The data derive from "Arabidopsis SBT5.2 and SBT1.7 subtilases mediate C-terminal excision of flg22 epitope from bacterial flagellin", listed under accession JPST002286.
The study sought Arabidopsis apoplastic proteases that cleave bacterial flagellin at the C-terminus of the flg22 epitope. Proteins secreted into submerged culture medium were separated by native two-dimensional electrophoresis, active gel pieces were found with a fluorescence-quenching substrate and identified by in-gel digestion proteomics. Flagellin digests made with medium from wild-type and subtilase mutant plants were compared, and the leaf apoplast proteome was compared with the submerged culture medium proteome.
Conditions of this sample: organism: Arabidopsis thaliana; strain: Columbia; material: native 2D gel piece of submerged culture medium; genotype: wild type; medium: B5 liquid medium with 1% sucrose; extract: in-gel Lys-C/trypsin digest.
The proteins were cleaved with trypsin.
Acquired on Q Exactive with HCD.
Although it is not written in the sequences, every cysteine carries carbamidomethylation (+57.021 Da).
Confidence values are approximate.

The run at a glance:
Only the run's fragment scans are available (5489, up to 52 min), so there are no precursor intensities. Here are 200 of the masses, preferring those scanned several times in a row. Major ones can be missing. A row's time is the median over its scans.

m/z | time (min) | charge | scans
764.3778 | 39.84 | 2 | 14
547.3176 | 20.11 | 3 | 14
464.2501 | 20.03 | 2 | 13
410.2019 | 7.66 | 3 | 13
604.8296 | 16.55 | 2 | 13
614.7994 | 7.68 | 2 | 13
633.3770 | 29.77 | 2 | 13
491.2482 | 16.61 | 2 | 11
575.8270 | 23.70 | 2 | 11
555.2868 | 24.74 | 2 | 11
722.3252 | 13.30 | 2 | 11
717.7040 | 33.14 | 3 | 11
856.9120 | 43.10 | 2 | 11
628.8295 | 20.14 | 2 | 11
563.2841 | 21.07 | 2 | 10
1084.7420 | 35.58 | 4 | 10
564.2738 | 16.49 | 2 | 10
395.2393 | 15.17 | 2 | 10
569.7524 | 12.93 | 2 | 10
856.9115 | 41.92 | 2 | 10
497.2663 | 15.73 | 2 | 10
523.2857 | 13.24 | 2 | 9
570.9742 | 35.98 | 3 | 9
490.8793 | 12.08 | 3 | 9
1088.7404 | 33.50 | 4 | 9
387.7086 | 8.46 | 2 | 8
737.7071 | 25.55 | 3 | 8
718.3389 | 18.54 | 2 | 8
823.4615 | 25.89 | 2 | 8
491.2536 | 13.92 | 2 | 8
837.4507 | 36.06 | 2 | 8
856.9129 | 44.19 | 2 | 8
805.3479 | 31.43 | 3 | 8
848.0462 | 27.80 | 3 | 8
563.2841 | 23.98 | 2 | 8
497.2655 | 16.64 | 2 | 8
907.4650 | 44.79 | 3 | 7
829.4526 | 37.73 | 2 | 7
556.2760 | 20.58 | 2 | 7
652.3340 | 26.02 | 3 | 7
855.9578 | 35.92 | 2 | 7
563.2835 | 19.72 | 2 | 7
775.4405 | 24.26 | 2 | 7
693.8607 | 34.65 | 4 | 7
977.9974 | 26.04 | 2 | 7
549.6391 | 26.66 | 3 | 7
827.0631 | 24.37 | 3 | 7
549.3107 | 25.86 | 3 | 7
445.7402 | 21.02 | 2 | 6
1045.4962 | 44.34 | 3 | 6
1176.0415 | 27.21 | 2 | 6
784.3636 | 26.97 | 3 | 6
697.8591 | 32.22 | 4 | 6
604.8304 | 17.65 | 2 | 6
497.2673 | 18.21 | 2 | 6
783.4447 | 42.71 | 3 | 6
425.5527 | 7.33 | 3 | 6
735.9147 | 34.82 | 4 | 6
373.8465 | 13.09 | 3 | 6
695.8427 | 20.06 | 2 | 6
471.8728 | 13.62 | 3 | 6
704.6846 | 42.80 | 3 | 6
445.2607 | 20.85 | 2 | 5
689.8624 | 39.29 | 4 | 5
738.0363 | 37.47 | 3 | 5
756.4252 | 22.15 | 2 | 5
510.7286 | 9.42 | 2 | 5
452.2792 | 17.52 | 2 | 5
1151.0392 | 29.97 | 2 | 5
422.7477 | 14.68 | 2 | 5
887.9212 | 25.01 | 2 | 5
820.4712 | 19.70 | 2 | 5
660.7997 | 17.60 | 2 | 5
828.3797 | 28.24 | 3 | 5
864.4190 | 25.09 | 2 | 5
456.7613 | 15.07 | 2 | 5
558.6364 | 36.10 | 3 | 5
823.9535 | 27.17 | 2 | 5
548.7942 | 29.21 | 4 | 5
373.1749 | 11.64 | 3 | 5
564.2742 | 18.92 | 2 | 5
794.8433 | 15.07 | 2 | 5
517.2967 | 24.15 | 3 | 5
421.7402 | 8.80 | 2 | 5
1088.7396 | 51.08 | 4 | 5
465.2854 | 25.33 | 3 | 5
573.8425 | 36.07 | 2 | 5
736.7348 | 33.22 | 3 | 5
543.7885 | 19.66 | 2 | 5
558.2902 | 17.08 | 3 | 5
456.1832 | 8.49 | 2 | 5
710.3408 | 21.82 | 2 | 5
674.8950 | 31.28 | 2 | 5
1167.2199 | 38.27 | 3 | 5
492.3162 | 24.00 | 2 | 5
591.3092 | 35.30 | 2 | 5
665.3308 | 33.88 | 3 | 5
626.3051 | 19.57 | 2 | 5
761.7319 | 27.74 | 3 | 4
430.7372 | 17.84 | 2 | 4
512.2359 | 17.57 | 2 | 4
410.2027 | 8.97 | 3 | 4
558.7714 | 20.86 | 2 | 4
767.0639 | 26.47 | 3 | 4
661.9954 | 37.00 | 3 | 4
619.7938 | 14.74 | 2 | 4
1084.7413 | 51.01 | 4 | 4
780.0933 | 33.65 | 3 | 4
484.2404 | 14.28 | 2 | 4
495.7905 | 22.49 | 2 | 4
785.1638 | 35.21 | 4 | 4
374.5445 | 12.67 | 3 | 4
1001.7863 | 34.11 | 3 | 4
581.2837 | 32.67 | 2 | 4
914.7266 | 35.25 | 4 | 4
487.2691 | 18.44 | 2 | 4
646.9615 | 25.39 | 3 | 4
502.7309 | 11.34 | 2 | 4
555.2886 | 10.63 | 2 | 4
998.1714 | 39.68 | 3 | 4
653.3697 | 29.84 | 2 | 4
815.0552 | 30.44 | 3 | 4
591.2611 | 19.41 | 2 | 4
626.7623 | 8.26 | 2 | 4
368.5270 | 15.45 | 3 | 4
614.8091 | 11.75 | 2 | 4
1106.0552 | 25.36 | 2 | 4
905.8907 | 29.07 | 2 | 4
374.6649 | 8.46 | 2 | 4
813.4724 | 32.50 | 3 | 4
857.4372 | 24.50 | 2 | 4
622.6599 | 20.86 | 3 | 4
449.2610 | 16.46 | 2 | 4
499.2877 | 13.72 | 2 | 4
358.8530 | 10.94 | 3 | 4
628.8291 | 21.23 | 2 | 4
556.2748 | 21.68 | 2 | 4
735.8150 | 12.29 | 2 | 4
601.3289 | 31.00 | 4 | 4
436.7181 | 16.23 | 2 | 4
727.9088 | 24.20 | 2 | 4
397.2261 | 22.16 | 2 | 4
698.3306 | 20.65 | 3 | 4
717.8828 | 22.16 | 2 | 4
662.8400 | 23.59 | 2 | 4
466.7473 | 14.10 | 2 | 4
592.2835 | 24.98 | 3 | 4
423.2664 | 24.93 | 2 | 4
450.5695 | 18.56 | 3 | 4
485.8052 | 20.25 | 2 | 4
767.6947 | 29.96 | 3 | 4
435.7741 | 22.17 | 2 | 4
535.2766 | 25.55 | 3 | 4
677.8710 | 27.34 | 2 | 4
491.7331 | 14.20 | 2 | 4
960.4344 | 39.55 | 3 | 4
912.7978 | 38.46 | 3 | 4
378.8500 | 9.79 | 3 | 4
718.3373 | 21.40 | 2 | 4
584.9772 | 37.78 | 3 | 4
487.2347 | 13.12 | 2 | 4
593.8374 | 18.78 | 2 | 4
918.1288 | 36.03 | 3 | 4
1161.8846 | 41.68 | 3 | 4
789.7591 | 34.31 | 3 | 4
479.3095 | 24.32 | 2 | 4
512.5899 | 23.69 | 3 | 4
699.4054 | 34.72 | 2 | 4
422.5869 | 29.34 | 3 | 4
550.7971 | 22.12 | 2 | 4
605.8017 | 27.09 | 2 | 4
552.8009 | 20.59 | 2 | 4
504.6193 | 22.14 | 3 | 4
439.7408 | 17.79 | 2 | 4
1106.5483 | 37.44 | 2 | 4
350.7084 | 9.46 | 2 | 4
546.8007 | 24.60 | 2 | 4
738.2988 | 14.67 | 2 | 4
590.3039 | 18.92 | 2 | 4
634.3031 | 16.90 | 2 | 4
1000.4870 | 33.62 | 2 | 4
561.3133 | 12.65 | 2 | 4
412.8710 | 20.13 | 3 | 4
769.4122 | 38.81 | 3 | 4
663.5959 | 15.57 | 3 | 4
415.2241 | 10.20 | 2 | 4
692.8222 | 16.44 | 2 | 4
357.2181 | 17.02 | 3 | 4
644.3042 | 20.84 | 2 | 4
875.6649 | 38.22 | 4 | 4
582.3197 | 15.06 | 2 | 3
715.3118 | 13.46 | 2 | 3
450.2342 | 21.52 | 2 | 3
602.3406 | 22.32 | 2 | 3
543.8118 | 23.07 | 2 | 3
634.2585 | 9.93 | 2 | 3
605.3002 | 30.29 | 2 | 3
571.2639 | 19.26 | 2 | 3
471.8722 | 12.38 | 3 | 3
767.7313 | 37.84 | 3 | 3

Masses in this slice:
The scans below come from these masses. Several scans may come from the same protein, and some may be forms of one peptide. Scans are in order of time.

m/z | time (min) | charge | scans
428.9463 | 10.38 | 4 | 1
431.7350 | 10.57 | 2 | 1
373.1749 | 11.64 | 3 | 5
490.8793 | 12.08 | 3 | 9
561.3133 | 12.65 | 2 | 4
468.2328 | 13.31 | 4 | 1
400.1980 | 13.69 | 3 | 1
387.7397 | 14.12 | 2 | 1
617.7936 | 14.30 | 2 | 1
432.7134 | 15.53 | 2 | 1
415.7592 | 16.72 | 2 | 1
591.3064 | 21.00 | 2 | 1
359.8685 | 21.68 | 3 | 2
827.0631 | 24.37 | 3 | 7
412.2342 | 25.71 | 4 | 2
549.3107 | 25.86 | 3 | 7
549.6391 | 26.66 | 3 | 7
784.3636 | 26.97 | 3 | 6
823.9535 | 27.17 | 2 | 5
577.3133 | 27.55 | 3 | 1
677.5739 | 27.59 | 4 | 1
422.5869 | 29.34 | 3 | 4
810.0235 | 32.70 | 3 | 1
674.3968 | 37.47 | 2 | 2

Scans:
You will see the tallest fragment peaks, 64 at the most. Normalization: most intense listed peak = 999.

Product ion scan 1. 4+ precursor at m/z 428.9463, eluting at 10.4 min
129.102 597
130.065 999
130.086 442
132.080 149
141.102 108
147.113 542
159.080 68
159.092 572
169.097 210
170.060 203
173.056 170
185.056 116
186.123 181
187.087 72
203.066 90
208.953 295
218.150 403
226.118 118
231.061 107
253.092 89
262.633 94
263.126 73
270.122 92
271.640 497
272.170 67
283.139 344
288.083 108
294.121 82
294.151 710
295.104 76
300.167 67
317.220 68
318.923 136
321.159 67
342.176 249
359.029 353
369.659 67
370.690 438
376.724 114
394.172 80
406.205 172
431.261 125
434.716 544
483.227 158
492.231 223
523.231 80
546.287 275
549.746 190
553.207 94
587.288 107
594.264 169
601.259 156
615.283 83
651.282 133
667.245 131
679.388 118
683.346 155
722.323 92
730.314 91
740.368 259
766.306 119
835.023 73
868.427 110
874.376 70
Top hit: GGKQWDDGADHDNVAK - 0.90
Ions assigned:
* 129.102 = y(1)-H2O+
* 130.086 = y(1)-NH3+
* 147.113 = y(1)+
* 159.092 = imm(W)
* 218.150 = y(2)+
* 226.118 = b(3)-NH3+
* 288.083 = int DDG
* 317.220 = y(3)+
* 342.176 = y(6)++
* 394.172 = b(7)++
* 431.261 = y(4)+
* 546.287 = y(5)+
* 683.346 = y(6)+

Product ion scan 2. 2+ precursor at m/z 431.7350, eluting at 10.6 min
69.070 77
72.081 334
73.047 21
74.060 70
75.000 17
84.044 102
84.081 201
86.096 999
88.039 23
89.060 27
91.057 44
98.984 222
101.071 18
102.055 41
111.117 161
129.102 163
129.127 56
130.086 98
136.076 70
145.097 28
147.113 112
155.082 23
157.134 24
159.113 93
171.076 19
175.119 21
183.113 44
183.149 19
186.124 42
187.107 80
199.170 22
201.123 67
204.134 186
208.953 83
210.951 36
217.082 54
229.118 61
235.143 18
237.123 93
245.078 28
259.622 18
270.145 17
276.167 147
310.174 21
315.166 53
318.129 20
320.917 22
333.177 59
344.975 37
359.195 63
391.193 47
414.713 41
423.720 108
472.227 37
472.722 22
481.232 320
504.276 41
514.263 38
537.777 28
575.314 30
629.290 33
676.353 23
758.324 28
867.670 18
Top hit: VSTAIDTR - 0.99
Ions assigned:
* 72.081 = imm(V)
* 74.060 = imm(T)
* 86.096 = imm(L/I)
* 88.039 = imm(D)
* 159.113 = a(2)+
* 175.119 = y(1)+
* 187.107 = b(2)+
* 270.145 = b(3)-H2O+
* 276.167 = y(2)+
* 359.195 = b(4)+
* 391.193 = y(3)+
* 504.276 = y(4)+
* 575.314 = y(5)+

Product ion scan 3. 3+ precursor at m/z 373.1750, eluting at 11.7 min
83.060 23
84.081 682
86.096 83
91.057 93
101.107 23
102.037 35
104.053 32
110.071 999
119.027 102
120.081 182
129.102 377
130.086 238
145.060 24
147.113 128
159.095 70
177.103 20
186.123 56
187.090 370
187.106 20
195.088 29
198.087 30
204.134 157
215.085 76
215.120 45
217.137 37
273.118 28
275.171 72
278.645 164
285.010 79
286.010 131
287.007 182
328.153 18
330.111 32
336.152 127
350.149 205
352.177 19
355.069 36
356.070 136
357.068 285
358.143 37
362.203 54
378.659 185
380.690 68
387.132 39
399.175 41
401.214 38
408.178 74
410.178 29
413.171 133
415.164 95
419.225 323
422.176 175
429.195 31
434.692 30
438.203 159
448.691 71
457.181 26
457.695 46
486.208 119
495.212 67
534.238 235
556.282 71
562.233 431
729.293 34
Top hit: unassigned

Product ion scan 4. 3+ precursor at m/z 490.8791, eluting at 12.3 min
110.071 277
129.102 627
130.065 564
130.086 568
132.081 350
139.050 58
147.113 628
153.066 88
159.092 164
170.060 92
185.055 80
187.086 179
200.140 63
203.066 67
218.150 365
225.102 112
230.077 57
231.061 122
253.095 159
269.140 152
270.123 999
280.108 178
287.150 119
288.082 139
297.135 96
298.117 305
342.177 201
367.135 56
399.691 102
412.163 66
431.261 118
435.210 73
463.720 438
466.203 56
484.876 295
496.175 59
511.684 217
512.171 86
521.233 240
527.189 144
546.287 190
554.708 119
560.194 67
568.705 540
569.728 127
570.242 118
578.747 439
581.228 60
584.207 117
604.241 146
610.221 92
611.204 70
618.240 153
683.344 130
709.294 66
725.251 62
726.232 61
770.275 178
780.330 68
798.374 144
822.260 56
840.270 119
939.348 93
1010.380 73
Relative to scan 1, this peptide measures about 242.14 Da lighter. Recurring here: that scan's y(1)+, y(2)+, y(4)+, y(5)+, y(6)+ and y(6)++.
Top hit: QWDDGADHDNVAK - 0.99
Ions assigned:
* 110.071 = imm(H)
* 129.102 = y(1)-H2O+
* 130.086 = y(1)-NH3+
* 147.113 = y(1)+
* 159.092 = imm(W)
* 200.140 = y(2)-H2O+
* 203.066 = int DD-CO
* 218.150 = y(2)+
* 230.077 = int DN
* 231.061 = int DD
* 253.095 = int DH
* 287.150 = a(2)+
* 288.082 = int DDG
* 297.135 = b(2)-H2O+
* 298.117 = b(2)-NH3+
* 342.177 = y(6)++
* 367.135 = int HDN
* 399.691 = y(7)++
* 412.163 = b(3)-H2O+
* 431.261 = y(4)+
* 435.210 = y(8)++
* 463.720 = y(9)++
* 466.203 = int HDNV
* 484.876 = p-H2O+++
* 511.684 = b(9)-H2O++
* 512.171 = b(9)-NH3++
* 521.233 = y(10)++
* 527.189 = b(4)-H2O+
* 546.287 = y(5)+
* 568.705 = b(10)-H2O++
* 578.747 = y(11)++
* 584.207 = b(5)-H2O+
* 618.240 = b(11)-H2O++
* 683.344 = y(6)+
* 770.275 = b(7)-H2O+
* 798.374 = y(7)+

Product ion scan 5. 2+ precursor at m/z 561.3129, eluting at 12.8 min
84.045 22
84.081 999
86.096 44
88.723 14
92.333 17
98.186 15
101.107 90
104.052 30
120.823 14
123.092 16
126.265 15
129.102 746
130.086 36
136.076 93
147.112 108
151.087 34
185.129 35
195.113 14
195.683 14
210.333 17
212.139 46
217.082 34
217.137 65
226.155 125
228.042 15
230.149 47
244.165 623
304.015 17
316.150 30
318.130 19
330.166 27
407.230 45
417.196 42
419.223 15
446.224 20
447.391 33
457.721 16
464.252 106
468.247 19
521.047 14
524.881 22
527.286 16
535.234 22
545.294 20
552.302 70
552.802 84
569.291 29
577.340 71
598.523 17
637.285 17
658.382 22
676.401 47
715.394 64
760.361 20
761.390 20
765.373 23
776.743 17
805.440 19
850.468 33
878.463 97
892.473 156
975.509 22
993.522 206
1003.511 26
Top hit: KTSEVIGYPK - 0.99
Ions assigned:
* 84.045 = imm(E-H2O)
* 84.081 = imm(K-NH3)
* 86.096 = imm(L/I)
* 101.107 = a(1)+
* 129.102 = y(1)-H2O+
* 130.086 = y(1)-NH3+
* 136.076 = imm(Y)
* 147.112 = y(1)+
* 212.139 = b(2)-H2O+
* 217.082 = int SE
* 226.155 = y(2)-H2O+
* 230.149 = b(2)+
* 244.165 = y(2)+
* 316.150 = int SEV
* 318.130 = int TSE
* 407.230 = y(3)+
* 417.196 = int TSEV
* 446.224 = b(4)+
* 464.252 = y(4)+
* 527.286 = b(5)-H2O+
* 545.294 = b(5)+
* 552.302 = p-H2O++
* 552.802 = p-NH3++
* 577.340 = y(5)+
* 658.382 = b(6)+
* 676.401 = y(6)+
* 715.394 = b(7)+
* 805.440 = y(7)+
* 850.468 = a(8)+
* 878.463 = b(8)+
* 892.473 = y(8)+
* 975.509 = b(9)+
* 993.522 = y(9)+

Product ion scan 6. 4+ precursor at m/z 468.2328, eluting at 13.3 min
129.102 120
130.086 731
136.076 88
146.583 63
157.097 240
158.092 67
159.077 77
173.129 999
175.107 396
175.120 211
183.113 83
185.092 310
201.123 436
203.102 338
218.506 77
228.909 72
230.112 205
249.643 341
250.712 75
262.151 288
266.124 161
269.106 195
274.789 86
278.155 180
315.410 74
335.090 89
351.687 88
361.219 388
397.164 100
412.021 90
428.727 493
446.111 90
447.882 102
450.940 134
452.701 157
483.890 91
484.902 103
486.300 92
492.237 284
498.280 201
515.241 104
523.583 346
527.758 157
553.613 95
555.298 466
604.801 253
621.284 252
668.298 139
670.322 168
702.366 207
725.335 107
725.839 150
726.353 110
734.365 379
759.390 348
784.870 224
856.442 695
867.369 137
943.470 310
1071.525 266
Top hit: TTVTQMHQSPGFGHVSR - 0.99
Ions assigned:
* 158.092 = y(1)-NH3+
* 173.129 = int TV-CO
* 175.107 = a(2)+
* 175.120 = y(1)+
* 183.113 = int TV-H2O
* 185.092 = b(2)-H2O+
* 201.123 = int TV
* 203.102 = b(2)+
* 230.112 = int TQ
* 249.643 = y(4)++
* 262.151 = y(2)+
* 266.124 = int HQ
* 269.106 = int MH
* 278.155 = y(5)++
* 351.687 = y(6)++
* 361.219 = y(3)+
* 397.164 = int QMH
* 428.727 = y(8)++
* 498.280 = y(4)+
* 523.583 = y(14)+++
* 527.758 = y(10)-NH3++
* 555.298 = y(5)+
* 604.801 = y(11)++
* 670.322 = y(12)++
* 702.366 = y(6)+
* 725.335 = y(13)-H2O++
* 725.839 = y(13)-NH3++
* 759.390 = y(7)+
* 784.870 = y(14)++
* 856.442 = y(8)+
* 943.470 = y(9)+
* 1071.525 = y(10)+

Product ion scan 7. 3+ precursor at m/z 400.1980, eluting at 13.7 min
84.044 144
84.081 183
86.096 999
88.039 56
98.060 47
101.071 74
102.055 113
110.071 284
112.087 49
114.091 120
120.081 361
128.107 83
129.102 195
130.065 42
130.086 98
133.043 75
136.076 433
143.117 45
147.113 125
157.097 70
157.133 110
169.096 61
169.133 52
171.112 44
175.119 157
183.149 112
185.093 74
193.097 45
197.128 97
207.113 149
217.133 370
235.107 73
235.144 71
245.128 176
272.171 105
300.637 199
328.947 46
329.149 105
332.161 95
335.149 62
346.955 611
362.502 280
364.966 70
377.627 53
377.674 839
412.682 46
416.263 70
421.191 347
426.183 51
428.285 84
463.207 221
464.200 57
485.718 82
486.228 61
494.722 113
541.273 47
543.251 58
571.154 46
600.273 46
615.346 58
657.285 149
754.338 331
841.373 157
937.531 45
Top hit: LPFSPGHQCR - 0.99
Ions assigned:
* 84.044 = imm(Q-NH3)
* 86.096 = imm(L/I)
* 101.071 = imm(Q)
* 110.071 = imm(H)
* 112.087 = imm(R-NH3)
* 120.081 = imm(F)
* 133.043 = imm(C(cam))
* 157.097 = int SP-CO
* 175.119 = y(1)+
* 183.149 = a(2)+
* 185.093 = int SP
* 207.113 = int FS-CO
* 217.133 = int PF-CO
* 235.107 = int FS
* 245.128 = int PF
* 300.637 = y(4)++
* 329.149 = y(5)++
* 332.161 = int PFS
* 335.149 = y(2)+
* 362.502 = y(9)+++
* 377.674 = y(6)++
* 421.191 = y(7)++
* 463.207 = y(3)+
* 485.718 = y(8)-H2O++
* 494.722 = y(8)++
* 543.251 = y(9)++
* 657.285 = y(5)+
* 754.338 = y(6)+
* 841.373 = y(7)+

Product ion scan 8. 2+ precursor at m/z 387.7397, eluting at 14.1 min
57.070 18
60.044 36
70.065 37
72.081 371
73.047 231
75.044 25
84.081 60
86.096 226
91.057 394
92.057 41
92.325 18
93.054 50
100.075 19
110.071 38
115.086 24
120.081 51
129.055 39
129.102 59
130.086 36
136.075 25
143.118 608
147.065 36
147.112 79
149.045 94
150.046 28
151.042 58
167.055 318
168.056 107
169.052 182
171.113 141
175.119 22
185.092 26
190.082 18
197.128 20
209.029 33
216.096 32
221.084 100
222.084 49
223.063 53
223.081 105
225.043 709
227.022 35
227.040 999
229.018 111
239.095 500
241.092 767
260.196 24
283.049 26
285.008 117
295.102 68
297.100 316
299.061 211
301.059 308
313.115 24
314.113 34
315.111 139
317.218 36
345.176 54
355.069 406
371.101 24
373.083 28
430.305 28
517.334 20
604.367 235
Top hit: AVSSLGIK - 0.85
Ions assigned:
* 60.044 = imm(S)
* 72.081 = imm(V)
* 84.081 = imm(K-NH3)
* 86.096 = imm(L/I)
* 129.102 = y(1)-H2O+
* 130.086 = y(1)-NH3+
* 143.118 = a(2)+
* 147.112 = y(1)+
* 171.113 = b(2)+
* 260.196 = y(2)+
* 317.218 = y(3)+
* 345.176 = b(4)+
* 430.305 = y(4)+
* 517.334 = y(5)+
* 604.367 = y(6)+

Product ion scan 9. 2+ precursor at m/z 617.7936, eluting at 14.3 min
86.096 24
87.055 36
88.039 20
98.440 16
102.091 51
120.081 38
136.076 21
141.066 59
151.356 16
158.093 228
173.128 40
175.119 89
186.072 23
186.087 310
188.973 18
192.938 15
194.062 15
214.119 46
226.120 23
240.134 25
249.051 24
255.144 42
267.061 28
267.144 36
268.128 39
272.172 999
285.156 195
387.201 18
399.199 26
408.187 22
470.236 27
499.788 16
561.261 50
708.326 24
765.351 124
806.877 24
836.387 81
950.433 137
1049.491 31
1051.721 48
Top hit: NAVNAGFSSDPR - 0.99
Ions assigned:
* 87.055 = a(1)+
* 88.039 = imm(D)
* 120.081 = imm(F)
* 158.093 = a(2)+
* 175.119 = y(1)+
* 186.087 = b(2)+
* 214.119 = int VN
* 255.144 = y(2)-NH3+
* 267.144 = b(3)-H2O+
* 268.128 = b(3)-NH3+
* 272.172 = y(2)+
* 285.156 = b(3)+
* 387.201 = y(3)+
* 399.199 = b(4)+
* 470.236 = b(5)+
* 561.261 = y(5)+
* 708.326 = y(6)+
* 765.351 = y(7)+
* 836.387 = y(8)+
* 950.433 = y(9)+
* 1049.491 = y(10)+

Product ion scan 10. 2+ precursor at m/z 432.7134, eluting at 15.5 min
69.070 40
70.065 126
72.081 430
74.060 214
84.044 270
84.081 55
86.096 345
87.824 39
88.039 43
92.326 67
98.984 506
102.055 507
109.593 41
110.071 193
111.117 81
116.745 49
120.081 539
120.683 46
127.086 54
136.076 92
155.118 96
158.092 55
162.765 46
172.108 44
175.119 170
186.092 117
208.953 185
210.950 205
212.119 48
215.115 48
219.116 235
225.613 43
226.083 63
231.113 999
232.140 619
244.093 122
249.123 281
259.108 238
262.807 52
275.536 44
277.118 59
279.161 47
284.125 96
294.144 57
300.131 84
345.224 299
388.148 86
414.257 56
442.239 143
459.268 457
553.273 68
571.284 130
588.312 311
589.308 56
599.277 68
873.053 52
Top hit: EFENLGR - 0.99
Ions assigned:
* 84.044 = imm(E-H2O)
* 86.096 = imm(L/I)
* 102.055 = a(1)+
* 120.081 = imm(F)
* 158.092 = y(1)-NH3+
* 175.119 = y(1)+
* 215.115 = y(2)-NH3+
* 226.083 = int EN-H2O
* 232.140 = y(2)+
* 244.093 = int EN
* 249.123 = a(2)+
* 259.108 = b(2)-H2O+
* 277.118 = b(2)+
* 345.224 = y(3)+
* 388.148 = b(3)-H2O+
* 442.239 = y(4)-NH3+
* 459.268 = y(4)+
* 571.284 = y(5)-NH3+
* 588.312 = y(5)+

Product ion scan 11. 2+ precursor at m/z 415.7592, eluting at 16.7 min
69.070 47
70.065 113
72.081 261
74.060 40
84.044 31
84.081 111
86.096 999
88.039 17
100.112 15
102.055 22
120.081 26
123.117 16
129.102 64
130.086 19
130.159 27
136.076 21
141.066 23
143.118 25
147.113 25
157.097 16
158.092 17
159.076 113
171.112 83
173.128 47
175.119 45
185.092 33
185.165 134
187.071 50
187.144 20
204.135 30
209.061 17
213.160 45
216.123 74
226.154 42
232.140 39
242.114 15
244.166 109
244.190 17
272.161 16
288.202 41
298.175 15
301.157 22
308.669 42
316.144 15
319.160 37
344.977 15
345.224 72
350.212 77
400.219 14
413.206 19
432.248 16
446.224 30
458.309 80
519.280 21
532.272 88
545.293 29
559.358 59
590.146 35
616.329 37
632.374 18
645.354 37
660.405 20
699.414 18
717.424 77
Top hit: IGTTLIGR - 0.99
Ions assigned:
* 74.060 = imm(T)
* 86.096 = imm(L/I)
* 141.066 = int GT-H2O
* 143.118 = a(2)+
* 158.092 = y(1)-NH3+
* 159.076 = int GT
* 171.112 = b(2)+
* 175.119 = y(1)+
* 232.140 = y(2)+
* 244.166 = a(3)+
* 272.161 = b(3)+
* 345.224 = y(3)+
* 350.212 = y(7)-H2O++
* 458.309 = y(4)+
* 559.358 = y(5)+
* 660.405 = y(6)+
* 699.414 = y(7)-H2O+
* 717.424 = y(7)+

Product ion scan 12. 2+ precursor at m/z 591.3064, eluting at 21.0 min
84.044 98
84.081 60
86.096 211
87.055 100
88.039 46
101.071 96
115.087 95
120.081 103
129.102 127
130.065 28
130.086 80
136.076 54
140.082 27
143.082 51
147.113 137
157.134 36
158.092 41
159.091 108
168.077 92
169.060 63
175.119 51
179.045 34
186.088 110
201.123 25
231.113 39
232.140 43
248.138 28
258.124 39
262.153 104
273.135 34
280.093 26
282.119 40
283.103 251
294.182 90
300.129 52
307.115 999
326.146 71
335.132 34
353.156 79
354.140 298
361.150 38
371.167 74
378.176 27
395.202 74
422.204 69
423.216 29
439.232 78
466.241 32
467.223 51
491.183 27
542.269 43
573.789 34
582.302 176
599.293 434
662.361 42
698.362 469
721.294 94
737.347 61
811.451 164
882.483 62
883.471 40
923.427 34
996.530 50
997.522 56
Top hit: QGNAIVGFYGR - 0.99
Ions assigned:
* 84.044 = imm(Q-NH3)
* 86.096 = imm(L/I)
* 87.055 = imm(N)
* 101.071 = a(1)+
* 120.081 = imm(F)
* 136.076 = imm(Y)
* 158.092 = a(2)+
* 168.077 = b(2)-H2O+
* 169.060 = b(2)-NH3+
* 175.119 = y(1)+
* 186.088 = b(2)+
* 232.140 = y(2)+
* 282.119 = b(3)-H2O+
* 283.103 = b(3)-NH3+
* 300.129 = b(3)+
* 353.156 = b(4)-H2O+
* 354.140 = b(4)-NH3+
* 371.167 = b(4)+
* 378.176 = y(3)-NH3+
* 395.202 = y(3)+
* 466.241 = b(5)-H2O+
* 467.223 = b(5)-NH3+
* 542.269 = y(4)+
* 582.302 = p-H2O++
* 599.293 = y(5)+
* 698.362 = y(6)+
* 811.451 = y(7)+
* 882.483 = y(8)+
* 996.530 = y(9)+

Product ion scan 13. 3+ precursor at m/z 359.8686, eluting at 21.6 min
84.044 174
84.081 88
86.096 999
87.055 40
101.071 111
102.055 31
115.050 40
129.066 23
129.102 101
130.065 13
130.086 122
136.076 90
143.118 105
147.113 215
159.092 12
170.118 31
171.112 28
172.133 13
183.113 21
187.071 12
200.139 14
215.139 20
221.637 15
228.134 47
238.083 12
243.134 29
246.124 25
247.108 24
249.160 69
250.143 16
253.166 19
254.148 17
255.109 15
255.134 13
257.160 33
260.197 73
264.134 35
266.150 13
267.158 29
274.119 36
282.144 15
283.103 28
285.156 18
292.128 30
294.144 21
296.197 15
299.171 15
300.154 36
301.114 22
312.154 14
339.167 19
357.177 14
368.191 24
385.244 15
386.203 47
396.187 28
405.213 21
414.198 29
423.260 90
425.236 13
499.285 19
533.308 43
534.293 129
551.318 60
Top hit: GGLEGIQYIK - 0.99
Ions assigned:
* 84.044 = imm(E-H2O)
* 84.081 = imm(K-NH3)
* 86.096 = imm(L/I)
* 87.055 = a(2)+
* 101.071 = imm(Q)
* 102.055 = imm(E)
* 115.050 = b(2)+
* 129.102 = y(1)-H2O+
* 130.086 = y(1)-NH3+
* 136.076 = imm(Y)
* 143.118 = int GL-CO
* 147.113 = y(1)+
* 171.112 = int GL
* 187.071 = int EG
* 200.139 = a(3)+
* 215.139 = int LE-CO
* 228.134 = b(3)+
* 243.134 = int LE
* 260.197 = y(2)+
* 264.134 = int QY-CO
* 282.144 = int GLE-H2O
* 292.128 = int QY
* 299.171 = int GIQ
* 300.154 = int GLE
* 339.167 = b(4)-H2O+
* 357.177 = b(4)+
* 386.203 = a(5)+
* 396.187 = b(5)-H2O+
* 405.213 = int IQY
* 414.198 = b(5)+
* 423.260 = y(3)+
* 533.308 = y(4)-H2O+
* 534.293 = y(4)-NH3+
* 551.318 = y(4)+

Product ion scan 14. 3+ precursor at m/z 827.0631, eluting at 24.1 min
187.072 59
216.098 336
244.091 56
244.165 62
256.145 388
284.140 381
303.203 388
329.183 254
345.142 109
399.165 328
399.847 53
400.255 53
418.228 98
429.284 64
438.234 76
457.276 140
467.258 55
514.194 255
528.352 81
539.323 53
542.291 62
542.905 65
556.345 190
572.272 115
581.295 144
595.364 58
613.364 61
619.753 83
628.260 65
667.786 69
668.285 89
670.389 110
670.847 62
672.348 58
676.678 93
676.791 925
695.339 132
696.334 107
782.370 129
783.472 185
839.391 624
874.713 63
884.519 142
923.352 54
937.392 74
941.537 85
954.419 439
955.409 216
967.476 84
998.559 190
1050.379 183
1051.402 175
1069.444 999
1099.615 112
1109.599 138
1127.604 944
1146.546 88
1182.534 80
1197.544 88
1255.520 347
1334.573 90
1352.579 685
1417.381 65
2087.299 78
Top hit: KSQLVGGLTGGEPWDDGSNYDGVK - 0.99
Ions assigned:
* 187.072 = int GE
* 216.098 = int SQ
* 244.091 = int GGE
* 256.145 = int PW-CO
* 284.140 = int PW
* 303.203 = y(3)+
* 329.183 = int SQL
* 345.142 = int TGGE
* 399.165 = int PWD
* 418.228 = y(4)+
* 429.284 = a(4)+
* 457.276 = b(4)+
* 514.194 = int PWDD
* 528.352 = a(5)+
* 539.323 = b(5)-NH3+
* 556.345 = b(5)+
* 581.295 = y(5)+
* 595.364 = b(6)-H2O+
* 613.364 = b(6)+
* 619.753 = y(11)-NH3++
* 628.260 = y(11)++
* 667.786 = y(12)-H2O++
* 668.285 = y(12)-NH3++
* 670.389 = b(7)+
* 676.791 = y(12)++
* 695.339 = y(6)+
* 782.370 = y(7)+
* 783.472 = b(8)+
* 839.391 = y(8)+
* 884.519 = b(9)+
* 937.392 = y(9)-NH3+
* 941.537 = b(10)+
* 954.419 = y(9)+
* 998.559 = b(11)+
* 1069.444 = y(10)+
* 1099.615 = a(12)+
* 1109.599 = b(12)-H2O+
* 1127.604 = b(12)+
* 1255.520 = y(11)+
* 1334.573 = y(12)-H2O+
* 1352.579 = y(12)+

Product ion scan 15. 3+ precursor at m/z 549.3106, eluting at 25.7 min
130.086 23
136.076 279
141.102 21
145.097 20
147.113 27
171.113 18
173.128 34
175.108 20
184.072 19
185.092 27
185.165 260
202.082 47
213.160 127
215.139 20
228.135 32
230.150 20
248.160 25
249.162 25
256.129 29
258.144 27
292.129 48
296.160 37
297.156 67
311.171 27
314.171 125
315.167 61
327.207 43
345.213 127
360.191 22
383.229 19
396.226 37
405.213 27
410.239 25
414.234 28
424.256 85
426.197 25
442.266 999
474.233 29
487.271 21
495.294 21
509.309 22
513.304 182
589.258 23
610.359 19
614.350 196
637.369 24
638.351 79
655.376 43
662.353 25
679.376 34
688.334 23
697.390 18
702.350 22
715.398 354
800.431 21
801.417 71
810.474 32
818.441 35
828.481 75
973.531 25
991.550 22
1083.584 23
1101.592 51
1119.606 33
Top hit: VLNSIGAYLTTAPPTK - 0.99
Ions assigned:
* 130.086 = y(1)-NH3+
* 136.076 = imm(Y)
* 147.113 = y(1)+
* 171.113 = int IG
* 184.072 = int NS-H2O
* 185.165 = a(2)+
* 202.082 = int NS
* 213.160 = b(2)+
* 215.139 = int LT
* 228.135 = int LN
* 230.150 = y(2)-H2O+
* 248.160 = y(2)+
* 258.144 = int SIG
* 292.129 = int GAY
* 296.160 = int PPT
* 297.156 = int LNS-H2O
* 315.167 = int LNS
* 327.207 = b(3)+
* 345.213 = y(3)+
* 396.226 = b(4)-H2O+
* 405.213 = int IGAY
* 414.234 = b(4)+
* 424.256 = y(4)-H2O+
* 442.266 = y(4)+
* 487.271 = y(9)-H2O++
* 495.294 = y(5)-H2O+
* 509.309 = b(5)-H2O+
* 513.304 = y(5)+
* 614.350 = y(6)+
* 637.369 = b(7)-H2O+
* 638.351 = b(7)-NH3+
* 655.376 = b(7)+
* 697.390 = y(7)-H2O+
* 715.398 = y(7)+
* 800.431 = b(8)-H2O+
* 801.417 = b(8)-NH3+
* 810.474 = y(8)-H2O+
* 818.441 = b(8)+
* 828.481 = y(8)+
* 973.531 = y(9)-H2O+
* 991.550 = y(9)+
* 1101.592 = y(11)-H2O+
* 1119.606 = y(11)+

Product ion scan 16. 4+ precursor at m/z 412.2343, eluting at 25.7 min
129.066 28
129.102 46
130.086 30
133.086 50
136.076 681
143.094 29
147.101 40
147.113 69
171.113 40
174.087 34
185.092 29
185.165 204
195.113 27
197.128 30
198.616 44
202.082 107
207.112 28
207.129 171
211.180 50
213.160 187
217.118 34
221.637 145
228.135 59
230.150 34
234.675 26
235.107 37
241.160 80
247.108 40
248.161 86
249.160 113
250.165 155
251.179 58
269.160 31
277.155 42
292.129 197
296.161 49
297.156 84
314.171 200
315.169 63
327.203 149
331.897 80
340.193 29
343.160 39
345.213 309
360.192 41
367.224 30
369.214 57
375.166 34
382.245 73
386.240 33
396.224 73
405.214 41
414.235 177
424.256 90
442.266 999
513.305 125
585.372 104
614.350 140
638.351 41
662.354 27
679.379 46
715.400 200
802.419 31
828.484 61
Same neutral mass as scan 15, at another charge and at about the same time. The peaks in common include that scan's y(1)+, y(2)+, y(3)+, y(4)+, y(5)+, y(6)+, y(7)+ and y(8)+.
Top hit: VLNSIGAYLTTAPPTK - 0.99
Ions assigned:
* 129.066 = int GA
* 129.102 = y(1)-H2O+
* 130.086 = y(1)-NH3+
* 136.076 = imm(Y)
* 147.113 = y(1)+
* 171.113 = int IG
* 174.087 = int NS-CO
* 185.165 = a(2)+
* 195.113 = int PP
* 202.082 = int NS
* 207.112 = int AY-CO
* 213.160 = b(2)+
* 221.637 = y(4)++
* 228.135 = int LN
* 230.150 = y(2)-H2O+
* 235.107 = int AY
* 248.161 = y(2)+
* 249.160 = int YL-CO
* 277.155 = int YL
* 292.129 = int GAY
* 296.161 = int PPT
* 327.203 = b(3)+
* 345.213 = y(3)+
* 386.240 = a(4)+
* 396.224 = b(4)-H2O+
* 405.214 = int IGAY
* 414.235 = b(4)+
* 424.256 = y(4)-H2O+
* 442.266 = y(4)+
* 513.305 = y(5)+
* 614.350 = y(6)+
* 638.351 = b(7)-NH3+
* 715.400 = y(7)+
* 828.484 = y(8)+

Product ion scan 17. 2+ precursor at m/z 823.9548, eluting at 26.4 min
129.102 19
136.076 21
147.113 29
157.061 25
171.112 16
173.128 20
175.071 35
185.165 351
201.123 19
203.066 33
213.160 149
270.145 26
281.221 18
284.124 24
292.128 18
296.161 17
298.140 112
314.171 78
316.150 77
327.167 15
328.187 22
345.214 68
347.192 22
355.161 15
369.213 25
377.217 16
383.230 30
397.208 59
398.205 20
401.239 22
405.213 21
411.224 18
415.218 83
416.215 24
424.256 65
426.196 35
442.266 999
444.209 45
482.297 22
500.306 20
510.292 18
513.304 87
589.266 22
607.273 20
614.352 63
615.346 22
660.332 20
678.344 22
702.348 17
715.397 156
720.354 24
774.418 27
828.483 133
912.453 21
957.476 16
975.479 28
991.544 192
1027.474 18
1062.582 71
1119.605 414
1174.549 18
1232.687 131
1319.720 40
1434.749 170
Relative to scan 15, this peptide measures about 0.99 Da heavier. The peaks in common include that scan's y(3)+, y(4)+, y(5)+, y(6)+, y(7)+, y(8)+, y(9)+ and y(11)+. Shifted by that mass: scan 15's b(3)+ to 328.187, b(4)+ to 415.218.
Top hit: VLN[+0.9840]SIGAYLTTAPPTK - 0.99
Ions assigned:
* 129.102 = y(1)-H2O+
* 136.076 = imm(Y)
* 147.113 = y(1)+
* 171.112 = int IG
* 173.128 = int SI-CO
* 175.071 = int N[+0.9840]S-CO
* 185.165 = a(2)+
* 201.123 = int SI
* 203.066 = int N[+0.9840]S
* 213.160 = b(2)+
* 270.145 = int TAP
* 292.128 = int GAY
* 296.161 = int PPT
* 298.140 = int LN[+0.9840]S-H2O
* 316.150 = int LN[+0.9840]S
* 328.187 = b(3)+
* 345.214 = y(3)+
* 397.208 = b(4)-H2O+
* 405.213 = int IGAY
* 415.218 = b(4)+
* 424.256 = y(4)-H2O+
* 442.266 = y(4)+
* 510.292 = b(5)-H2O+
* 513.304 = y(5)+
* 614.352 = y(6)+
* 715.397 = y(7)+
* 774.418 = y(15)++
* 828.483 = y(8)+
* 991.544 = y(9)+
* 1062.582 = y(10)+
* 1119.605 = y(11)+
* 1232.687 = y(12)+
* 1319.720 = y(13)+
* 1434.749 = y(14)+

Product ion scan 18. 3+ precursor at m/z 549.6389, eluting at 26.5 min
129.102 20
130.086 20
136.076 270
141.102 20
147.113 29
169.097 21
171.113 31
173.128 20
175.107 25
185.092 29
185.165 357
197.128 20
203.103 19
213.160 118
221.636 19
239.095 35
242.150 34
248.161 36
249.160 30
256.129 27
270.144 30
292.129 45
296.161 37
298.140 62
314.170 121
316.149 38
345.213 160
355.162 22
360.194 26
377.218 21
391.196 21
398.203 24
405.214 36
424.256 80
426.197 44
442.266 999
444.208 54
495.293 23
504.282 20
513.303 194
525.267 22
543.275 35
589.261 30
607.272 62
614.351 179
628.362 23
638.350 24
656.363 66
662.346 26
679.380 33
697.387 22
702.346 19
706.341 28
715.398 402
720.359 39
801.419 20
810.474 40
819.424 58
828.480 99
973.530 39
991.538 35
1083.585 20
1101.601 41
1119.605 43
Same neutral mass as scan 17, in a different charge state and at about the same time. The peaks in common include scan 17's y(3)+, y(4)+, y(5)+, y(6)+, y(7)+, y(8)+, y(9)+ and y(11)+.
Top hit: VLN[+0.9840]SIGAYLTTAPPTK - 0.95
Ions assigned:
* 129.102 = y(1)-H2O+
* 130.086 = y(1)-NH3+
* 136.076 = imm(Y)
* 141.102 = int AP-CO
* 147.113 = y(1)+
* 169.097 = int AP
* 171.113 = int IG
* 175.107 = int TT-CO
* 185.092 = int TT-H2O
* 185.165 = a(2)+
* 203.103 = int TT
* 213.160 = b(2)+
* 221.636 = y(4)++
* 242.150 = int IGA
* 248.161 = y(2)+
* 270.144 = int TAP
* 292.129 = int GAY
* 296.161 = int PPT
* 298.140 = int LN[+0.9840]S-H2O
* 316.149 = int LN[+0.9840]S
* 345.213 = y(3)+
* 405.214 = int IGAY
* 424.256 = y(4)-H2O+
* 442.266 = y(4)+
* 495.293 = y(5)-H2O+
* 513.303 = y(5)+
* 614.351 = y(6)+
* 628.362 = a(7)+
* 638.350 = b(7)-H2O+
* 656.363 = b(7)+
* 697.387 = y(7)-H2O+
* 715.398 = y(7)+
* 801.419 = b(8)-H2O+
* 810.474 = y(8)-H2O+
* 819.424 = b(8)+
* 828.480 = y(8)+
* 973.530 = y(9)-H2O+
* 991.538 = y(9)+
* 1101.601 = y(11)-H2O+
* 1119.605 = y(11)+

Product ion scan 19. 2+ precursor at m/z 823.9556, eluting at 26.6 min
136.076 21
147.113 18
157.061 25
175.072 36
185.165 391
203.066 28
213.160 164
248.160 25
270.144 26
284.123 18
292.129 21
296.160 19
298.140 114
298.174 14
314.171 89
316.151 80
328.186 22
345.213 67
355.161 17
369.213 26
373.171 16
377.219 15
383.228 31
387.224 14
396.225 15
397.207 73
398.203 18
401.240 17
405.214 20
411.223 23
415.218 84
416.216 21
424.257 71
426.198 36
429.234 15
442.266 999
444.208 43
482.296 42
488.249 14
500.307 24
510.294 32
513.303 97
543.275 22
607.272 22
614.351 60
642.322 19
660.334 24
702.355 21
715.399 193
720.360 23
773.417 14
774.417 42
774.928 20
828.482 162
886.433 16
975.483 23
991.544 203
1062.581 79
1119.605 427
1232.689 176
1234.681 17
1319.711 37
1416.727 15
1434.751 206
The same precursor as scan 17 and at about the same time. Shared peaks include that scan's y(8)+, y(9)+, y(10)+, y(11)+, y(12)+, y(13)+, y(14)+ and y(15)++.
Top hit: VLN[+0.9840]SIGAYLTTAPPTK - 0.99
Ions assigned:
* 136.076 = imm(Y)
* 147.113 = y(1)+
* 175.072 = int N[+0.9840]S-CO
* 185.165 = a(2)+
* 203.066 = int N[+0.9840]S
* 213.160 = b(2)+
* 248.160 = y(2)+
* 270.144 = int TAP
* 292.129 = int GAY
* 296.160 = int PPT
* 298.140 = int LN[+0.9840]S-H2O
* 316.151 = int LN[+0.9840]S
* 328.186 = b(3)+
* 345.213 = y(3)+
* 373.171 = int N[+0.9840]SIG
* 387.224 = a(4)+
* 397.207 = b(4)-H2O+
* 405.214 = int IGAY
* 415.218 = b(4)+
* 424.257 = y(4)-H2O+
* 429.234 = int LN[+0.9840]SI
* 442.266 = y(4)+
* 510.294 = b(5)-H2O+
* 513.303 = y(5)+
* 614.351 = y(6)+
* 715.399 = y(7)+
* 774.417 = y(15)++
* 828.482 = y(8)+
* 991.544 = y(9)+
* 1062.581 = y(10)+
* 1119.605 = y(11)+
* 1232.689 = y(12)+
* 1319.711 = y(13)+
* 1416.727 = y(14)-H2O+
* 1434.751 = y(14)+

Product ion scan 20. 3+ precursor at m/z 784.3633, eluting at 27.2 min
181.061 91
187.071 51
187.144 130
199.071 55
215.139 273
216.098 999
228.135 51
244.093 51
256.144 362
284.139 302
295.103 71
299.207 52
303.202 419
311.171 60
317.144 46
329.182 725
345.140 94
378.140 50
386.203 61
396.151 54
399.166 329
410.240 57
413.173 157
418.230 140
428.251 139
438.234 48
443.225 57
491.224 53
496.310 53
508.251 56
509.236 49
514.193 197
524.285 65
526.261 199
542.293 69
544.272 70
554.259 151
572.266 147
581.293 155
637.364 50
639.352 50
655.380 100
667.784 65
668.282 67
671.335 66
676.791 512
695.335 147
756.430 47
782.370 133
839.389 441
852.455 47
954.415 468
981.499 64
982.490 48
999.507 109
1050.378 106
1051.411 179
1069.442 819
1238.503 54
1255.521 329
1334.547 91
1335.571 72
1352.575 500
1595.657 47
Against scan 14, this peptide measures about 128.10 Da lighter. The peaks in common include scan 14's y(6)+, y(7)+, y(8)+, y(9)+, y(10)+, y(11)+, y(12)+ and y(12)++. Shifted by that mass: scan 14's b(4)+ to 329.182 (b(3)+ here), b(5)+ to 428.251 (b(4)+ here), b(7)+ to 542.293 (b(6)+ here), b(8)+ to 655.380 (b(7)+ here), b(9)+ to 756.430 (b(8)+ here).
Top hit: SQLVGGLTGGEPWDDGSNYDGVK - 0.99
Ions assigned:
* 187.071 = int GE
* 187.144 = int LT-CO
* 199.071 = b(2)-NH3+
* 215.139 = int LT
* 216.098 = b(2)+
* 228.135 = int GGL
* 244.093 = int GGE
* 256.144 = int PW-CO
* 284.139 = int PW
* 303.202 = y(3)+
* 311.171 = b(3)-H2O+
* 329.182 = b(3)+
* 345.140 = int TGGE
* 399.166 = int PWD
* 410.240 = b(4)-H2O+
* 418.230 = y(4)+
* 428.251 = b(4)+
* 514.193 = int PWDD
* 524.285 = b(6)-H2O+
* 542.293 = b(6)+
* 581.293 = y(5)+
* 637.364 = b(7)-H2O+
* 655.380 = b(7)+
* 667.784 = y(12)-H2O++
* 668.282 = y(12)-NH3++
* 676.791 = y(12)++
* 695.335 = y(6)+
* 756.430 = b(8)+
* 782.370 = y(7)+
* 839.389 = y(8)+
* 852.455 = b(10)-H2O+
* 954.415 = y(9)+
* 981.499 = b(11)-H2O+
* 982.490 = b(11)-NH3+
* 999.507 = b(11)+
* 1069.442 = y(10)+
* 1238.503 = y(11)-NH3+
* 1255.521 = y(11)+
* 1352.575 = y(12)+
* 1595.657 = y(15)+

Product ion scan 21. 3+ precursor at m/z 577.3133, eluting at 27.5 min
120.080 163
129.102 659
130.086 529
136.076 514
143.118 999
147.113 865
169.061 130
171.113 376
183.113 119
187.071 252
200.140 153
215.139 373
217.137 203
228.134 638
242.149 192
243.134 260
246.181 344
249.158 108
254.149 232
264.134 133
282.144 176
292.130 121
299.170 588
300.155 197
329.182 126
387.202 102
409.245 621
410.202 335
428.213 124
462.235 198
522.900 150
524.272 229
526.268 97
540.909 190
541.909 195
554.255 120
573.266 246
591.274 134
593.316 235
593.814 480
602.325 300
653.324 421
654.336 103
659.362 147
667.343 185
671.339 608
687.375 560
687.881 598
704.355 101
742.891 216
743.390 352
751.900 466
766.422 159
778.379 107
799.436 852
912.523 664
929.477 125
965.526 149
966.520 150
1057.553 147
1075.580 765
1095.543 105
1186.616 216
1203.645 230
Against scan 13, the neutral mass is about 652.33 Da heavier. Recurring here: that scan's b(3)+ and y(1)+. Moved by the same mass: scan 13's y(2)+ to 912.523 (y(7)+ here), y(3)+ to 1075.580 (y(8)+ here), y(4)+ to 1203.645 (y(9)+ here).
Top hit: GGLEGIQYIKFDYVK - 0.90
Ions assigned:
* 120.080 = imm(F)
* 129.102 = y(1)-H2O+
* 130.086 = y(1)-NH3+
* 136.076 = imm(Y)
* 143.118 = int GL-CO
* 147.113 = y(1)+
* 169.061 = int EG-H2O
* 171.113 = int GL
* 187.071 = int EG
* 200.140 = a(3)+
* 215.139 = int LE-CO
* 228.134 = b(3)+
* 242.149 = int IQ
* 243.134 = int LE
* 246.181 = y(2)+
* 264.134 = int QY-CO
* 282.144 = int GLE-H2O
* 292.130 = int QY
* 299.170 = int GIQ
* 300.155 = int GLE
* 409.245 = y(3)+
* 428.213 = int EGIQ
* 462.235 = int GIQY
* 524.272 = y(4)+
* 593.316 = y(9)-H2O++
* 593.814 = y(9)-NH3++
* 602.325 = y(9)++
* 653.324 = y(5)-H2O+
* 671.339 = y(5)+
* 687.375 = y(11)++
* 687.881 = y(11)++ 13C
* 742.891 = y(12)-H2O++
* 743.390 = y(12)-NH3++
* 751.900 = y(12)++
* 799.436 = y(6)+
* 912.523 = y(7)+
* 1075.580 = y(8)+
* 1186.616 = y(9)-NH3+
* 1203.645 = y(9)+

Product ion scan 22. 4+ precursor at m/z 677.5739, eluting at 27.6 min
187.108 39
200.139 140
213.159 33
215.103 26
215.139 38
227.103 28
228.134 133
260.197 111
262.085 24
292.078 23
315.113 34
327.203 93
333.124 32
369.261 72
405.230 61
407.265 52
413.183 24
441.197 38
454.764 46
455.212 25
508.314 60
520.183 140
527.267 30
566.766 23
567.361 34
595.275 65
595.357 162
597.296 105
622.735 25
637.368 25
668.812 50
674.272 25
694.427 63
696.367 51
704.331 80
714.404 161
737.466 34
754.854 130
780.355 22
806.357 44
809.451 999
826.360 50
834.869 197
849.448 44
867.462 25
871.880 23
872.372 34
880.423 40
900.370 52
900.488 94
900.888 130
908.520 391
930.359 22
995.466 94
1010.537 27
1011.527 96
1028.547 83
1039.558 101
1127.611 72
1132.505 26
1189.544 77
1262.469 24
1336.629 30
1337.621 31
Top hit: EATKNSDGTSLTMCSSEVFYVPKR - 0.60
Ions assigned:
* 405.230 = y(6)++
* 454.764 = y(7)++
* 809.451 = y(6)+
* 900.370 = b(17)++
* 908.520 = y(7)+

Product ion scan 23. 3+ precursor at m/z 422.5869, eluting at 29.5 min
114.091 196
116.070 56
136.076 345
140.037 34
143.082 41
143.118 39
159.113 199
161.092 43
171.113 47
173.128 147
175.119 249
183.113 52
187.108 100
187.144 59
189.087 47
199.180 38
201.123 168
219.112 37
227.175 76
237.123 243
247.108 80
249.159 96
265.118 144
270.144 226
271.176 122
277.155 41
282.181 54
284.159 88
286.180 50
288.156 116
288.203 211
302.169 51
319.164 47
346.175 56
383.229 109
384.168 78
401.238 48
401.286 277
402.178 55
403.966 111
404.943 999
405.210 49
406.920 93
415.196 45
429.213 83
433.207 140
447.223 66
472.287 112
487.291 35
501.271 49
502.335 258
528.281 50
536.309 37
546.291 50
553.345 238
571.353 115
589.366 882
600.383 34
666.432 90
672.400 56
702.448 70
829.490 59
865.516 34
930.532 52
Top hit: ISVTYISTLIR - 0.99
Ions assigned:
* 136.076 = imm(Y)
* 159.113 = int SV-CO
* 161.092 = int ST-CO
* 173.128 = a(2)+
* 175.119 = y(1)+
* 183.113 = b(2)-H2O+
* 187.108 = int SV
* 189.087 = int ST
* 199.180 = int LI-CO
* 201.123 = b(2)+
* 227.175 = int LI
* 237.123 = int TY-CO
* 247.108 = int TY-H2O
* 249.159 = int YI-CO
* 265.118 = int TY
* 270.144 = int SVT-H2O
* 271.176 = y(2)-NH3+
* 277.155 = int YI
* 282.181 = b(3)-H2O+
* 284.159 = int IST-H2O
* 286.180 = y(5)-H2O++
* 288.156 = int SVT
* 288.203 = y(2)+
* 302.169 = int IST
* 383.229 = b(4)-H2O+
* 401.238 = b(4)+
* 401.286 = y(3)+
* 502.335 = y(4)+
* 546.291 = b(5)-H2O+
* 571.353 = y(5)-H2O+
* 589.366 = y(5)+
* 702.448 = y(6)+
* 865.516 = y(7)+

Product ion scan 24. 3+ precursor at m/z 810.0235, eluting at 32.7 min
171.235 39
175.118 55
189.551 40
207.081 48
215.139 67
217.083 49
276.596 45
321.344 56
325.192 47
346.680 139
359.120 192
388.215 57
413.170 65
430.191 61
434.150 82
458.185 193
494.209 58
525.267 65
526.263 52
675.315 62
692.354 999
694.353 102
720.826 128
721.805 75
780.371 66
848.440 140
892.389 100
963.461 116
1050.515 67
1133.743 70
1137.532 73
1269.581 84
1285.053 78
Top hit: DGADVIDCSVQMSSDGVPFCLR - 0.90
Ions assigned:
* 175.118 = y(1)+
* 346.680 = y(5)++
* 359.120 = b(4)+
* 430.191 = a(5)+
* 458.185 = b(5)+
* 692.354 = y(5)+
* 848.440 = y(7)+
* 963.461 = y(8)+
* 1050.515 = y(9)+
* 1137.532 = y(10)+

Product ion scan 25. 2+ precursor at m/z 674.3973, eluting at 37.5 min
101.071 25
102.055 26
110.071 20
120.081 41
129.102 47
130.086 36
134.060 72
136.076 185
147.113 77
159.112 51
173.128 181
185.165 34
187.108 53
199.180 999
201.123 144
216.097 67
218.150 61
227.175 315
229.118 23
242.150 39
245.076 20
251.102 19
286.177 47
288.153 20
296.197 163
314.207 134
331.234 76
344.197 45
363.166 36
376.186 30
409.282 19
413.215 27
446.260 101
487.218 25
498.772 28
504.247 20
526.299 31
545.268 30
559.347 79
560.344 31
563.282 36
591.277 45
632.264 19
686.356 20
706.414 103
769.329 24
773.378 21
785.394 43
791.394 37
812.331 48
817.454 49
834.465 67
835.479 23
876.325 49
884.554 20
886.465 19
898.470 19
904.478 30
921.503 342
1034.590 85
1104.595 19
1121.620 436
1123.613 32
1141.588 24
Top hit: LISLSQFLDLAK - 0.99
Ions assigned:
* 101.071 = imm(Q)
* 120.081 = imm(F)
* 129.102 = y(1)-H2O+
* 130.086 = y(1)-NH3+
* 147.113 = y(1)+
* 199.180 = a(2)+
* 201.123 = y(2)-NH3+
* 216.097 = int SQ
* 218.150 = y(2)+
* 227.175 = b(2)+
* 229.118 = int LD
* 288.153 = int SLS
* 296.197 = b(3)-H2O+
* 314.207 = b(3)+
* 331.234 = y(3)+
* 363.166 = int SQF
* 376.186 = int FLD
* 409.282 = b(4)-H2O+
* 446.260 = y(4)+
* 504.247 = int QFLD
* 559.347 = y(5)+
* 706.414 = y(6)+
* 834.465 = y(7)+
* 904.478 = y(8)-NH3+
* 921.503 = y(8)+
* 1034.590 = y(9)+
* 1104.595 = y(10)-NH3+
* 1121.620 = y(10)+
Looks chimeric with: RM[+15.9949]PCAEDYLSVVLNQLCVLHEK, charge 4, m/z 673.33; its peaks: y(3)+ 413.215, y(4)+ 526.299, b(5)+ 632.264, y(6)+ 785.394

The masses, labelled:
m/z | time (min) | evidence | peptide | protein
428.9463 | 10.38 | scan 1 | GGKQWDDGADHDNVAK | JAL10
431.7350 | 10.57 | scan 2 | VSTAIDTR | BG3
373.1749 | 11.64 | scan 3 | unlabelled | -
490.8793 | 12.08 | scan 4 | QWDDGADHDNVAK | JAL10
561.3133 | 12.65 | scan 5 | KTSEVIGYPK | JAL10 (or a close relative)
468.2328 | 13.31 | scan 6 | TTVTQMHQSPGFGHVSR | At1g49730
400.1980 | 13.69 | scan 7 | LPFSPGHQCR | At1g49730
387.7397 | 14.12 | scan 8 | AVSSLGIK | BG3
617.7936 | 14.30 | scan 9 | NAVNAGFSSDPR | PER71
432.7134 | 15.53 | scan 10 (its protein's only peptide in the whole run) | EFENLGR | LTPG6 (rests on one peptide)
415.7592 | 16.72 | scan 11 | IGTTLIGR | TGG4 (or a close relative)
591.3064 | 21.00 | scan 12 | QGNAIVGFYGR | JAL10 (or a close relative)
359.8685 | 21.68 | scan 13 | GGLEGIQYIK | JAL10 (or a close relative)
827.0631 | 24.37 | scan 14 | KSQLVGGLTGGEPWDDGSNYDGVK | JAL10
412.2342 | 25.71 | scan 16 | VLNSIGAYLTTAPPTK | JAL10
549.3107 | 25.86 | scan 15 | VLNSIGAYLTTAPPTK | JAL10
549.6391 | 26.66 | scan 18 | VLN[+0.9840]SIGAYLTTAPPTK | JAL10
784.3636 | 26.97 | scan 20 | SQLVGGLTGGEPWDDGSNYDGVK | JAL10
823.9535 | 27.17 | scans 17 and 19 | VLN[+0.9840]SIGAYLTTAPPTK | JAL10
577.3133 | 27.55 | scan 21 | GGLEGIQYIKFDYVK | JAL10 (or a close relative)
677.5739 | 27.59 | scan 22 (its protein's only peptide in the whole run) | EATKNSDGTSLTMCSSEVFYVPKR (uncertain) | STL2, if the peptide is right (rests on one peptide)
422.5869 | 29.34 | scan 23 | ISVTYISTLIR | JAL10
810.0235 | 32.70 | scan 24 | DGADVIDCSVQMSSDGVPFCLR | GDPDL1
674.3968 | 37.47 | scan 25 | LISLSQFLDLAK | GDPDL1

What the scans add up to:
- Scans 1, 4, 5, 12, 13, 14, 15, 16, 17, 18, 19, 20, 21 and 23: 10 peptides of Jacalin-related lectin 10 (JAL10, Q8GWI7, Arabidopsis thaliana). These scans cover residues 33-48, 53-67, 121-130, 155-193, 195-205 and 288-298 of its 315 residues. 4 of the peptides could also come from a close relative.
- Scans 2 and 8: 2 peptides of Probable glucan endo-1,3-beta-glucosidase BG3 (BG3, F4J270, Arabidopsis thaliana). These scans cover residues 148-163 of its 341 residues.
- Scans 6 and 7: 2 peptides of Probable receptor-like protein kinase At1g49730 (At1g49730, Q9FX99, Arabidopsis thaliana). These scans cover residues 122-138 and 142-151 of its 663 residues.
- Scans 24 and 25: 2 peptides of Glycerophosphodiester phosphodiesterase GDPDL1 (GDPDL1, Q7Y208, Arabidopsis thaliana). These scans cover residues 392-413 and 482-493 of its 763 residues.